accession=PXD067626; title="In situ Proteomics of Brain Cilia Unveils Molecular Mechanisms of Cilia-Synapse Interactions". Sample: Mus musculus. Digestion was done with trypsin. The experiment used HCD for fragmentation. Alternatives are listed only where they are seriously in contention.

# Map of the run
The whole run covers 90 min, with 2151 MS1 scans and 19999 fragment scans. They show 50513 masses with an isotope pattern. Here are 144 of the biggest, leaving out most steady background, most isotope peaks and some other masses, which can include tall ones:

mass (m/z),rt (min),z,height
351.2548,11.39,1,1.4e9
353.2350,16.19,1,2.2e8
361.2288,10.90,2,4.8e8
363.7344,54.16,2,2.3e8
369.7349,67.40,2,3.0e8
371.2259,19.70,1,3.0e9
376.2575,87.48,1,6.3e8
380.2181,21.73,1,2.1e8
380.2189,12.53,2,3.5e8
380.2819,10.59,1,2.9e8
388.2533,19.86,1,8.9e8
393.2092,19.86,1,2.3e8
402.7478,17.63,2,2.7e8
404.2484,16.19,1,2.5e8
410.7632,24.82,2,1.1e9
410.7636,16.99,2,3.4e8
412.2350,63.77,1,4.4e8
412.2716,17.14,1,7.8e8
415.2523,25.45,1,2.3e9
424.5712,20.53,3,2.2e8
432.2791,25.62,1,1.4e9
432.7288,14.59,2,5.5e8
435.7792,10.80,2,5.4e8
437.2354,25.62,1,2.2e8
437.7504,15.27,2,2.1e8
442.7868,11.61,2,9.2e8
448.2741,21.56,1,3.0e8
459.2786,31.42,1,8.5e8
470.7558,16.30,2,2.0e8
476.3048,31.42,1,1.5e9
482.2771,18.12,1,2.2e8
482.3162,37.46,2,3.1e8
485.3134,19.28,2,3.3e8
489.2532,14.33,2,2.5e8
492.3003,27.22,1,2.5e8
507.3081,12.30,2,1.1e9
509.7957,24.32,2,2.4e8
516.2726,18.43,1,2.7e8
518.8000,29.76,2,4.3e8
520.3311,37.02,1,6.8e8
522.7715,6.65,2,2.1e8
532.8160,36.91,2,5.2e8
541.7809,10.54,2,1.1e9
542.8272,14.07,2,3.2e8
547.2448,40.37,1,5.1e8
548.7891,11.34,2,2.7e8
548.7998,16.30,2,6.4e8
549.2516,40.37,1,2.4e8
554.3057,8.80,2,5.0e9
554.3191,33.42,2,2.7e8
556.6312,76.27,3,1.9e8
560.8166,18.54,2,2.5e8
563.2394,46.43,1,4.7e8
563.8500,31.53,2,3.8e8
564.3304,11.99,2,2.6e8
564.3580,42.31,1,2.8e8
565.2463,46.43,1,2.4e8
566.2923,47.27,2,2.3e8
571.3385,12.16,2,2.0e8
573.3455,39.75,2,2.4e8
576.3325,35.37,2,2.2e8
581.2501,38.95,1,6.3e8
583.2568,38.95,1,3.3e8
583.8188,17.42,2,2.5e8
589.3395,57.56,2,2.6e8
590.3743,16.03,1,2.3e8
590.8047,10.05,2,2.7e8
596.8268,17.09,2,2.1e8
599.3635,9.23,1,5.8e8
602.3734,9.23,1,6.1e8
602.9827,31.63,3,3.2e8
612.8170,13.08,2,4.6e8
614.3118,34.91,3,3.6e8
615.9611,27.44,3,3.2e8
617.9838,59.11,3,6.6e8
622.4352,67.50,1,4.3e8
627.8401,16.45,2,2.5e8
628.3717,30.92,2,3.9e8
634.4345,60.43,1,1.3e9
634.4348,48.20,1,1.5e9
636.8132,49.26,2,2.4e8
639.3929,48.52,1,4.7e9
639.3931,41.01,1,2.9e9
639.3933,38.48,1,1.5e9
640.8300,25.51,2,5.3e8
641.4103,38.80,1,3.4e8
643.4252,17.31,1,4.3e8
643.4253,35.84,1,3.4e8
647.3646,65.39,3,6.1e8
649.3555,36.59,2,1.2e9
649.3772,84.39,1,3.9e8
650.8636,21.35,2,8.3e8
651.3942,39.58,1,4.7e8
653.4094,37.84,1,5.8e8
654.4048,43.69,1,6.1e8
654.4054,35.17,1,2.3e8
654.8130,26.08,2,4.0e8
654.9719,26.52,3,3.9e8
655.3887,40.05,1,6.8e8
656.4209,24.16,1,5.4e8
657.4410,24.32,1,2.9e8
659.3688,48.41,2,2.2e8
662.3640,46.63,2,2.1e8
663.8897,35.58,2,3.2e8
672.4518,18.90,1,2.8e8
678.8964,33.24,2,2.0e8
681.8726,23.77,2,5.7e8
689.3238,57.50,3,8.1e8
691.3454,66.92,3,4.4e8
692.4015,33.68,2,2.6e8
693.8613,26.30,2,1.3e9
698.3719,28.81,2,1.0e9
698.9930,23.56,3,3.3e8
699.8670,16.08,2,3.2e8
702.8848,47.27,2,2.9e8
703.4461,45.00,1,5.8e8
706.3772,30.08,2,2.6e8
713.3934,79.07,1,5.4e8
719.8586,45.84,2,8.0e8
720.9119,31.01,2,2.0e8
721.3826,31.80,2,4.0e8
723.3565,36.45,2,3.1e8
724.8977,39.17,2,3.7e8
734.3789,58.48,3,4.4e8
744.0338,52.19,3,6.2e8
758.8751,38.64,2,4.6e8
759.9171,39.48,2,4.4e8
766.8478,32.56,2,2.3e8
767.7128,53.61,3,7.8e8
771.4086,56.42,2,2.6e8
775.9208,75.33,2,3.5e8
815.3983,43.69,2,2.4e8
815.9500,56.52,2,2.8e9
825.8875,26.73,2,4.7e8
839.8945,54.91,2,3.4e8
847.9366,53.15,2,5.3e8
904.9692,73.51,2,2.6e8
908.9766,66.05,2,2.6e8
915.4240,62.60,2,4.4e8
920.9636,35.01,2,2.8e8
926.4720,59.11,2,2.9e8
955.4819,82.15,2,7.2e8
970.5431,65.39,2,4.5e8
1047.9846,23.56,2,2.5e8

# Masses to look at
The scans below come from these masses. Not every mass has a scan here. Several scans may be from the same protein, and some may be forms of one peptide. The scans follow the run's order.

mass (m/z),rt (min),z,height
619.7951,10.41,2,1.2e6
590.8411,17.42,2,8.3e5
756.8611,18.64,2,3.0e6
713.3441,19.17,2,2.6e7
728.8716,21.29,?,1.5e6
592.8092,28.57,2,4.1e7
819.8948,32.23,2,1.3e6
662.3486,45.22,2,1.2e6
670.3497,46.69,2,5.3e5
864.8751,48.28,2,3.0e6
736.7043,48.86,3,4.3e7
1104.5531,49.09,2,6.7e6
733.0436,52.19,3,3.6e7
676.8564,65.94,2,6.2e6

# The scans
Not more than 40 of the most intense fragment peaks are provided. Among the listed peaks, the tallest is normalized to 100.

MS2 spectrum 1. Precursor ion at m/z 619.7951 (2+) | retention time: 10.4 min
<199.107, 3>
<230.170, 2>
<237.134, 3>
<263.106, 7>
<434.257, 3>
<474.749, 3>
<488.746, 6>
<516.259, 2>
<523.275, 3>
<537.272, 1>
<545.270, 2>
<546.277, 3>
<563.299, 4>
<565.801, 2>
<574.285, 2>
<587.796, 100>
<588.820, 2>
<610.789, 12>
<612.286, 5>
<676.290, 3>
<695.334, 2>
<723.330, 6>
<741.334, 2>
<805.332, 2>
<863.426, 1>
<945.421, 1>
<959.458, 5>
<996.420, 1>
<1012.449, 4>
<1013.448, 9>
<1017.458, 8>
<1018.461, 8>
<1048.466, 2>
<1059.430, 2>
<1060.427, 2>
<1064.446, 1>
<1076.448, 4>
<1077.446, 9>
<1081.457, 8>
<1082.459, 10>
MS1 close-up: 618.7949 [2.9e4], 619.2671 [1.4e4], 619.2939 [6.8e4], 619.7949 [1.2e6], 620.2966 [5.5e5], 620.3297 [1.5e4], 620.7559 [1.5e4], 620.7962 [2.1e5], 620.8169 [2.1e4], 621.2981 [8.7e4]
Assignment: [+304.2071]-EEC[+57.0215]PRPM[+15.9949] (confidence 95%); or [+304.2071]-EEC[+57.0215]PRP[+15.9949]M (confidence 5%)
Assignments for the leading candidate:
587.796 → precursor-CH4SO++
610.789 → precursor-H2O++
263.106 → y2+
488.746 → b5++
723.330 → b3+
959.458 → b5-NH3+
563.299 → b2+
676.290 → y5+
434.257 → b1+
199.107 → y2-CH4SO+
805.332 → y6+
695.334 → a3+
516.259 → y4+
741.334 → y6-CH4SO+
537.272 → b6++

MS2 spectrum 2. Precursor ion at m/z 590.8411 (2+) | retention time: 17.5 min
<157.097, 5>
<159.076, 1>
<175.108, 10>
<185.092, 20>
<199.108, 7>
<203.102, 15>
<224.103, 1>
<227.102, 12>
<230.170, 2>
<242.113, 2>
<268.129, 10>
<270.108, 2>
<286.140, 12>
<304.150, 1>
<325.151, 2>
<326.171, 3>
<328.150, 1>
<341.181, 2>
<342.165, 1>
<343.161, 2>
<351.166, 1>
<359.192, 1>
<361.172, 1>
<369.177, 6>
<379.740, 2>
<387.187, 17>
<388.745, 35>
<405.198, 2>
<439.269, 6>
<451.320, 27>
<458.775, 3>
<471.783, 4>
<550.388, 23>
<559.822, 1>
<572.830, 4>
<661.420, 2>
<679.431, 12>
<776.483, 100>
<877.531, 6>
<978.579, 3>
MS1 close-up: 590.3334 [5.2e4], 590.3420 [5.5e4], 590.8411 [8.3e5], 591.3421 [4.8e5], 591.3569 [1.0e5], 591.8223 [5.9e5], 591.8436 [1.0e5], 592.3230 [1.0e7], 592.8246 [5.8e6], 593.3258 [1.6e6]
Assignment: TTTTPEVK[+304.2071] (confidence 99%)
Assignments:
776.483 → y4+
388.745 → y4++
451.320 → y1+
550.388 → y2+
185.092 → b2-H2O+
387.187 → b4-H2O+
203.102 → b2+
227.102 → int(PE)
286.140 → b3-H2O+
679.431 → y3+
175.108 → a2+
199.108 → int(TP)
877.531 → y5+
439.269 → y5++
978.579 → y6+
326.171 → int(PEV)
379.740 → y4-H2O++
405.198 → b4+
661.420 → y3-H2O+
328.150 → int(TPE)
304.150 → b3+

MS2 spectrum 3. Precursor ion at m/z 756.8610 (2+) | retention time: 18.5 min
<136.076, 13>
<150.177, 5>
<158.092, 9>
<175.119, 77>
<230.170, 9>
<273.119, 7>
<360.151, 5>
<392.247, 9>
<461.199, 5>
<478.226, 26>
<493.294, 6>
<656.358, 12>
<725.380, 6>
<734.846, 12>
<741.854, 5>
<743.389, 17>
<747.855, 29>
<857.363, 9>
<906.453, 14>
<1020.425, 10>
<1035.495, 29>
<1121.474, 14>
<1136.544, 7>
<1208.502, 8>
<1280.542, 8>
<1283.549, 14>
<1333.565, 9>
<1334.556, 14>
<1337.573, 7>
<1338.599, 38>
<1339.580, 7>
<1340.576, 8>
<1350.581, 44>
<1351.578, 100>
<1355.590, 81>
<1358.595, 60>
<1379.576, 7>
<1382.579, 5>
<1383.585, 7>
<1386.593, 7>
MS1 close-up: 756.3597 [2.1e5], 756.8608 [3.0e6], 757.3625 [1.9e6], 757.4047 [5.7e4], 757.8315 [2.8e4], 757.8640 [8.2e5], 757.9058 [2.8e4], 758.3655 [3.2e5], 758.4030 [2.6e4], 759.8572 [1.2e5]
Assignment: [+304.2071]-STYSYETSDR (confidence 99%)
Assignments:
175.119 → y1+
1338.599 → b9+
1035.495 → b6+
747.855 → precursor-H2O++
478.226 → y4+
743.389 → b4+
1121.474 → y9+
906.453 → b5+
136.076 → imm. Y
656.358 → b3+
1020.425 → y8+
392.247 → b1+
158.092 → y1-NH3+
857.363 → y7+
1136.544 → b7+
273.119 → y2-NH3+
493.294 → b2+
725.380 → b4-H2O+
360.151 → y3-NH3+
461.199 → y4-NH3+

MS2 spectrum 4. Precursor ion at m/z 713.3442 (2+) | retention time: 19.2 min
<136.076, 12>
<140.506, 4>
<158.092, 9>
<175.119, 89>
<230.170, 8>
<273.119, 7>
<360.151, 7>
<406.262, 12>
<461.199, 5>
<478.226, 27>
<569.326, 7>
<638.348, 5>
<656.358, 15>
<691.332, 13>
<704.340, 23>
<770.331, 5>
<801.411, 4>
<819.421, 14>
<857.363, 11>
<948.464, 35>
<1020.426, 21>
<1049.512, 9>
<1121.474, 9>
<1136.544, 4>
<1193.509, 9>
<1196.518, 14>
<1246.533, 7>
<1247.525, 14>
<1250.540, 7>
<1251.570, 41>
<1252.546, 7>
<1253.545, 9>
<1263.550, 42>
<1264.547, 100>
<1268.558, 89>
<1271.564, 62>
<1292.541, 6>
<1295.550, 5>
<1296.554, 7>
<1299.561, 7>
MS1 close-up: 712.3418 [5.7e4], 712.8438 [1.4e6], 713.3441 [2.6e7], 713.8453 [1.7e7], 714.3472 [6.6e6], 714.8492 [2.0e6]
Relative to scan 3, the neutral mass is about 87.03 Da lighter. Shared peaks include scan 3's y1+, y4+, y7+ and y8+. Moved by the same mass: scan 3's b2+ to 406.262 (b1+ here), b3+ to 569.326 (b2+ here), b4+ to 656.358 (b3+ here), b5+ to 819.421 (b4+ here), b6+ to 948.464 (b5+ here).
Assignment: [+304.2071]-TYSYETSDR (confidence 99%)
Assignments:
175.119 → y1+
1251.570 → b8+
948.464 → b5+
478.226 → y4+
704.340 → precursor-H2O++
1020.426 → y8+
656.358 → b3+
819.421 → b4+
406.262 → b1+
136.076 → imm. Y
857.363 → y7+
158.092 → y1-NH3+
1049.512 → b6+
273.119 → y2-NH3+
569.326 → b2+
360.151 → y3-NH3+
770.331 → y6+
461.199 → y4-NH3+
638.348 → b3-H2O+
1136.544 → b7+
801.411 → b4-H2O+

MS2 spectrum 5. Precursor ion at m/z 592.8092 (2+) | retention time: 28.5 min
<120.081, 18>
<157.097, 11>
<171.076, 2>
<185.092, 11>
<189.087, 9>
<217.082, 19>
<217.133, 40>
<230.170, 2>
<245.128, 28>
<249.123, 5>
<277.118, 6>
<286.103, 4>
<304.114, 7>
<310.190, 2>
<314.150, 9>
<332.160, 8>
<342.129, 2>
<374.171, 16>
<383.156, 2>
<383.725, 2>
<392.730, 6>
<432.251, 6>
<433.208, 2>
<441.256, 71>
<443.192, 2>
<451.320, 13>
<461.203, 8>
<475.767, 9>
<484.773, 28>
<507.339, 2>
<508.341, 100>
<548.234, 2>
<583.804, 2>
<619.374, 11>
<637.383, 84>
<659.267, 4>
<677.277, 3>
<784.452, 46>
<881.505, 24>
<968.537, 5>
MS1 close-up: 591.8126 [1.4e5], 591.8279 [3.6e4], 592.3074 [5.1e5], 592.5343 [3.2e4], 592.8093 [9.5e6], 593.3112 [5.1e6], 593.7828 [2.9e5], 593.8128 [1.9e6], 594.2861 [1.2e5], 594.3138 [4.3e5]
Assignment: SESPFEGK[+304.2071] (confidence 99%)
Assignments:
508.341 → y2+
637.383 → y3+
441.256 → y5++
784.452 → y4+
217.133 → int(PF-CO)
245.128 → int(PF)
484.773 → y6++
881.505 → y5+
217.082 → b2+
120.081 → imm. F
374.171 → int(PFE)
451.320 → y1+
157.097 → int(SP-CO)
185.092 → int(SP)
619.374 → y3-H2O+
475.767 → y6-H2O++
189.087 → a2+
314.150 → int(SPF-H2O)
461.203 → int(ESPF)
332.160 → int(SPF)
304.114 → b3+
277.118 → int(FE)
392.730 → y4++
432.251 → y5-H2O++
968.537 → y6+
249.123 → int(FE-CO)
286.103 → b3-H2O+
659.267 → b6-H2O+
677.277 → b6+
583.804 → precursor-H2O++
548.234 → b5+
383.725 → y4-H2O++
383.156 → b4-H2O+

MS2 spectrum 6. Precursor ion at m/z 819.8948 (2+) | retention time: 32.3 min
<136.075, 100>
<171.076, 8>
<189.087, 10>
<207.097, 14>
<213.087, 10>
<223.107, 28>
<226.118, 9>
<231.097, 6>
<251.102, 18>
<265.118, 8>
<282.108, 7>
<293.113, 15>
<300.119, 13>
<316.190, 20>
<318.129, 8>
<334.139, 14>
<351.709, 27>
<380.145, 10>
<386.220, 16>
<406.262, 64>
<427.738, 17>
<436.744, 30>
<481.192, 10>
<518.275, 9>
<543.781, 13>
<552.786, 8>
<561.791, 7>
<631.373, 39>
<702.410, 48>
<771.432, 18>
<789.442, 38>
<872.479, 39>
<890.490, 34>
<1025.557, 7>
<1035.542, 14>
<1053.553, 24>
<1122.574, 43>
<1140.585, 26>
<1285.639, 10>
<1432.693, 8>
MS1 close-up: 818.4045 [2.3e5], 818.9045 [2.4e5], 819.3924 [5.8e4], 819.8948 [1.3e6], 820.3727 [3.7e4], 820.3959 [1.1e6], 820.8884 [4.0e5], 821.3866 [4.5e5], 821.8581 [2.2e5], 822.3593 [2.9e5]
Assignment: [+304.2071]-TPQASTYSYETS (confidence 99%)
Assignments:
136.075 → imm. Y
406.262 → b1+
702.410 → b4+
1122.574 → b8-H2O+
872.479 → b6-H2O+
631.373 → b3+
789.442 → b5+
890.490 → b6+
223.107 → int(YS-CO)
1140.585 → b8+
1053.553 → b7+
251.102 → int(YS)
771.432 → b5-H2O+
293.113 → int(YE)
207.097 → y2+
1035.542 → b7-H2O+
1285.639 → b9-H2O+
481.192 → y4-H2O+
189.087 → y2-H2O+
213.087 → int(ET-H2O)
380.145 → int(SYE)
226.118 → int(PQ)
1432.693 → b10+
265.118 → int(TY)
318.129 → y3-H2O+
1025.557 → a7+
231.097 → int(ET)

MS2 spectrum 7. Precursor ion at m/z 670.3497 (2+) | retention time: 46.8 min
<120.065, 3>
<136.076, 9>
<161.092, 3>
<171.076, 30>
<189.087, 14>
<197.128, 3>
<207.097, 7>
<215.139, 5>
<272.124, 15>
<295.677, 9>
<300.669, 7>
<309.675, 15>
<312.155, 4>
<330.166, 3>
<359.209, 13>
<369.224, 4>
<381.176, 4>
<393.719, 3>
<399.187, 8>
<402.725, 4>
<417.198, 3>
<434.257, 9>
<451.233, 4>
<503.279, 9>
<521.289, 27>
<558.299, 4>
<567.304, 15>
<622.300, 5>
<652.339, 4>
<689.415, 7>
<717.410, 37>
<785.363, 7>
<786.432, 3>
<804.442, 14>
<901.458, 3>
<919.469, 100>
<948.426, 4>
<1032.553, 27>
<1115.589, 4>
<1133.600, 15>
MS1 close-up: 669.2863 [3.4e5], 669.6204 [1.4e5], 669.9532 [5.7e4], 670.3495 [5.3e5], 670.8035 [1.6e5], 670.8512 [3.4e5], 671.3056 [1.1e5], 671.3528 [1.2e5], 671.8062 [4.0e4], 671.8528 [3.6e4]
Assignment: [+304.2071]-ESPVSDLTST (confidence 99%)
Assignments:
919.469 → b6+
717.410 → b4+
521.289 → b2+
1032.553 → b7+
1133.600 → b8+
804.442 → b5+
189.087 → y2-H2O+
434.257 → b1+
503.279 → b2-H2O+
399.187 → int(PVSD)
689.415 → a4+
207.097 → y2+
215.139 → int(LT)
1115.589 → b8-H2O+
312.155 → int(DLT-H2O)
120.065 → y1+
786.432 → b5-H2O+
417.198 → int(SDLT)
330.166 → int(DLT)
901.458 → b6-H2O+
197.128 → int(PV)

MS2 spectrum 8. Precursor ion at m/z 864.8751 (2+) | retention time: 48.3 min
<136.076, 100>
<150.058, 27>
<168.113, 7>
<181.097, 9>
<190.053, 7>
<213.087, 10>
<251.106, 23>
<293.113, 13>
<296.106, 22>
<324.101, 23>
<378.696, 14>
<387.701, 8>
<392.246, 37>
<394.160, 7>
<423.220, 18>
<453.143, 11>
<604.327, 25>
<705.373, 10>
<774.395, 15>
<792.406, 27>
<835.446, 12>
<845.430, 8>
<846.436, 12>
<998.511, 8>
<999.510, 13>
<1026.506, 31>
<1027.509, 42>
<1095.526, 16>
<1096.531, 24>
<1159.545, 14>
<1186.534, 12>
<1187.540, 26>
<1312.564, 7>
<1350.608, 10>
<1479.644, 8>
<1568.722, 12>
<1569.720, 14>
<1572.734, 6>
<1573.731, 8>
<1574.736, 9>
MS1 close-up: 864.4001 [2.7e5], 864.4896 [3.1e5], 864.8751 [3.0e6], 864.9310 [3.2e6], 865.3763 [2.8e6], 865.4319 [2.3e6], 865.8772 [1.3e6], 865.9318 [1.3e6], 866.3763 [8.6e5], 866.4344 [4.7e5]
Assignment: [+304.2071]-SPDTSAYC[+57.0215]YETM (confidence 99%)
Assignments:
136.076 → imm. Y
392.246 → b1+
1026.506 → b7+
792.406 → b5+
150.058 → y1+
604.327 → b3+
251.106 → y2+
324.101 → int(YC[+57.0215])
296.106 → int(YC[+57.0215]-CO)
774.395 → b5-H2O+
293.113 → int(YE)
1186.534 → b8+
453.143 → int(C[+57.0215]YE)
705.373 → b4+
213.087 → int(PD)
845.430 → b6-H2O+
998.511 → a7+
394.160 → int(YET)

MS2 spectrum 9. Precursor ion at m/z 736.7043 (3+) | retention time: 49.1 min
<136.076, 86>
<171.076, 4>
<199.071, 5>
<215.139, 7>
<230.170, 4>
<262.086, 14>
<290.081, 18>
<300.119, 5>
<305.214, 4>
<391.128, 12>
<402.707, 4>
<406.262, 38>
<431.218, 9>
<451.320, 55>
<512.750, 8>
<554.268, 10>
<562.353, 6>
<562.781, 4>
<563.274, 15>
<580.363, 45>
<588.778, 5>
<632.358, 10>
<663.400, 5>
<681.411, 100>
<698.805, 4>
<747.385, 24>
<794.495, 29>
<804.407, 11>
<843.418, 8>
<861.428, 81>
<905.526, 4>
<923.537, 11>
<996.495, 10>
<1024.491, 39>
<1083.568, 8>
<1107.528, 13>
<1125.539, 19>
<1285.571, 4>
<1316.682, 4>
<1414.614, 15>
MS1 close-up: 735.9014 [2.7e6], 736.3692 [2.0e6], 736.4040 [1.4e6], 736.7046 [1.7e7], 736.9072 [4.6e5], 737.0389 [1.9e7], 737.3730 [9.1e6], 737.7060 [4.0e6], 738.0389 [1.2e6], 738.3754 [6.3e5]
Assignment: [+304.2071]-TPEDGGYTC[+57.0215]EITEK[+304.2071] (confidence 99%)
Assignments:
681.411 → y3+
136.076 → imm. Y
861.428 → b6+
451.320 → y1+
580.363 → y2+
1024.491 → b7+
406.262 → b1+
794.495 → y4+
747.385 → b4+
1125.539 → b8+
290.081 → int(C[+57.0215]E)
1414.614 → b10+
262.086 → int(TC[+57.0215])
1107.528 → b8-H2O+
391.128 → int(TC[+57.0215]E)
804.407 → b5+
923.537 → y5+
632.358 → b3+
996.495 → a7+
843.418 → b6-H2O+
1083.568 → y6+
215.139 → int(IT)
562.353 → y2-H2O+
663.400 → y3-H2O+
305.214 → cleaved tag
905.526 → y5-H2O+
1285.571 → b9+

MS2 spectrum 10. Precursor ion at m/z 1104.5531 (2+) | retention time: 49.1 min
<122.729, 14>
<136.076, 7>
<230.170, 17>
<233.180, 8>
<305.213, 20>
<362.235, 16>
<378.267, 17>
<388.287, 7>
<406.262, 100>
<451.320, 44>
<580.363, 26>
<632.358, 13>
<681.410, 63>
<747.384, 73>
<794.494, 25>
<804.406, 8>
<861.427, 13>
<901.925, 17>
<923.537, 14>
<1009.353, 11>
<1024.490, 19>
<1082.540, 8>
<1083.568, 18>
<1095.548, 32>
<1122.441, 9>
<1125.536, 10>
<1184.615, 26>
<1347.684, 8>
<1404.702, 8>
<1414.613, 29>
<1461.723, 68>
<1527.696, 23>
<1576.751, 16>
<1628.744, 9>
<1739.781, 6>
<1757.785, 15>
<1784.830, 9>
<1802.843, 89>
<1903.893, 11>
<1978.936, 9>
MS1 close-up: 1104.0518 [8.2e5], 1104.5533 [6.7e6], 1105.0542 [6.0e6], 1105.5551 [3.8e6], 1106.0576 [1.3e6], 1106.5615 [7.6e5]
The same neutral mass as scan 9, at another charge and at about the same time. The peaks in common include scan 9's b8+, b10+, y1+, y2+, y3+, y4+, y5+ and y6+.
Assignment: [+304.2071]-TPEDGGYTC[+57.0215]EITEK[+304.2071] (confidence 99%)
Assignments:
406.262 → b1+
1802.843 → y13+
747.384 → b4+
1461.723 → y10+
681.410 → y3+
451.320 → y1+
1095.548 → precursor-H2O++
1414.613 → b10+
580.363 → y2+
1184.615 → y7+
794.494 → y4+
1527.696 → b11+
305.213 → cleaved tag
1024.490 → b7+
1083.568 → y6+
378.267 → a1+
901.925 → y13++
1576.751 → y11+
1757.785 → b13+
923.537 → y5+
632.358 → b3+
861.427 → b6+
1125.536 → b8+
1784.830 → y13-H2O+
1628.744 → b12+
1404.702 → y9+
1347.684 → y8+
804.406 → b5+
136.076 → imm. Y
1739.781 → b13-H2O+

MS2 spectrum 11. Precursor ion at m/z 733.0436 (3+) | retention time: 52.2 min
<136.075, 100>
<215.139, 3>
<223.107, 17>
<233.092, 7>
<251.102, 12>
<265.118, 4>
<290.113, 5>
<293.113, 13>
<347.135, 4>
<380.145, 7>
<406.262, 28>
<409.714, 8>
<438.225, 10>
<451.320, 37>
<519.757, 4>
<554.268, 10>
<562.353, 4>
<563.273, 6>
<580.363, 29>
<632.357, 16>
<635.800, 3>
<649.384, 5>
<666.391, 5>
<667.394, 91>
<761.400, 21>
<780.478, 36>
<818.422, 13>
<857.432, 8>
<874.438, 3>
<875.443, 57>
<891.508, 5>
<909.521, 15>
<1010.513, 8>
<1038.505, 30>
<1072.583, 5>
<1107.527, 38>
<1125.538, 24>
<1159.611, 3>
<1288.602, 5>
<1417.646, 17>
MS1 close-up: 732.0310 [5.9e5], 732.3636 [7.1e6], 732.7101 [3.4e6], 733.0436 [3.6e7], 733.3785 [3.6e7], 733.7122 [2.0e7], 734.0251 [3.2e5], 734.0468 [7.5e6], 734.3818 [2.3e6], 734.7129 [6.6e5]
Assignment: [+304.2071]-TPEEGGYSYEISEK[+304.2071] (confidence 99%)
Assignments:
136.075 → imm. Y
667.394 → y3+
875.443 → b6+
1107.527 → b8-H2O+
451.320 → y1+
780.478 → y4+
1038.505 → b7+
580.363 → y2+
406.262 → b1+
1125.538 → b8+
761.400 → b4+
1417.646 → b10+
223.107 → int(YS-CO)
632.357 → b3+
909.521 → y5+
818.422 → b5+
293.113 → int(YE)
251.102 → int(YS)
1010.513 → a7+
857.432 → b6-H2O+
380.145 → int(SYE)
233.092 → int(YS-H2O)
1072.583 → y6+
1288.602 → b9+
649.384 → y3-H2O+
891.508 → y5-H2O+
562.353 → y2-H2O+
265.118 → int(YE-CO)
1159.611 → y7+

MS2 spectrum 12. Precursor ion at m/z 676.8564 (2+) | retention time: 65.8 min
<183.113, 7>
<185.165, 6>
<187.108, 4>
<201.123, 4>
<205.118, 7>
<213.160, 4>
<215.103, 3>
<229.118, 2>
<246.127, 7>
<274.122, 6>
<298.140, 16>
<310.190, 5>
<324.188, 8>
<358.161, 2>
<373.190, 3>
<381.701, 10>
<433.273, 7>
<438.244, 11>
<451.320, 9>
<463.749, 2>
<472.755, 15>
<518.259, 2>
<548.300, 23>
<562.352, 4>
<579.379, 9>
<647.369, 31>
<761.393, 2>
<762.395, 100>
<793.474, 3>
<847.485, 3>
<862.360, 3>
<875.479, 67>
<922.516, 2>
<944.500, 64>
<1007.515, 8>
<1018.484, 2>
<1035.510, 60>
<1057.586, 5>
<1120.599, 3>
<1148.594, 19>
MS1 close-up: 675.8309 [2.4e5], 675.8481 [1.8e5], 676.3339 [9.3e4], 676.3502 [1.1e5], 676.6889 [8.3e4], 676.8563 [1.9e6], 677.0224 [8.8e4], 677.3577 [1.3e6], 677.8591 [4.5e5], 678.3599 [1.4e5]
Assignment: [+304.2071]-QDVDLC[+57.0215]LVS (confidence 99%)
Assignments:
762.395 → b4+
875.479 → b5+
1035.510 → b6+
647.369 → b3+
548.300 → b2+
1148.594 → b7+
1007.515 → a6+
246.127 → int(LC[+57.0215]-CO)
205.118 → y2+
433.273 → b1+
274.122 → int(LC[+57.0215])
185.165 → int(LV-CO)
201.123 → int(DL-CO)
187.108 → y2-H2O+
213.160 → int(LV)
847.485 → a5+
215.103 → int(DV)
373.190 → int(C[+57.0215]LV)
1120.599 → a7+
1018.484 → b6-NH3+
229.118 → int(DL)

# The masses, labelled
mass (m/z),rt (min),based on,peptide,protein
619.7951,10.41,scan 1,[+304.2071]-EEC[+57.0215]PRPM[+15.9949] (site uncertain),Map1b
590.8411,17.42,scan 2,TTTTPEVK[+304.2071],Map1b
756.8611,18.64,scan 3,[+304.2071]-STYSYETSDR,Map1b
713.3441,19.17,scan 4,[+304.2071]-TYSYETSDR,Map1b
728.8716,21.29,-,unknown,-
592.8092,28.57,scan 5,SESPFEGK[+304.2071],Map1b
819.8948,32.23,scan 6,[+304.2071]-TPQASTYSYETS,Map1b
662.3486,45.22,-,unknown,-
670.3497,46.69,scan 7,[+304.2071]-ESPVSDLTST,Map1b
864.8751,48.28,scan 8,[+304.2071]-SPDTSAYC[+57.0215]YETM,Map1b
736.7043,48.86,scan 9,[+304.2071]-TPEDGGYTC[+57.0215]EITEK[+304.2071],Map1b
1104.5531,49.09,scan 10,[+304.2071]-TPEDGGYTC[+57.0215]EITEK[+304.2071],Map1b
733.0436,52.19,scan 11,[+304.2071]-TPEEGGYSYEISEK[+304.2071],Map1b
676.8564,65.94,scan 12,[+304.2071]-QDVDLC[+57.0215]LVS,Map1b

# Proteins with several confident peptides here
- Scans 1, 2, 3, 4, 5, 6, 7, 8, 9, 10, 11 and 12: 11 peptides of Microtubule-associated protein 1B (Map1b, P14873). These scans cover residues 1420-1427, 1437-1446, 1607-1613, 1928-1941, 1945-1958, 2030-2041, 2047-2060, 2074-2082 and 2298-2305 of its 2464 residues.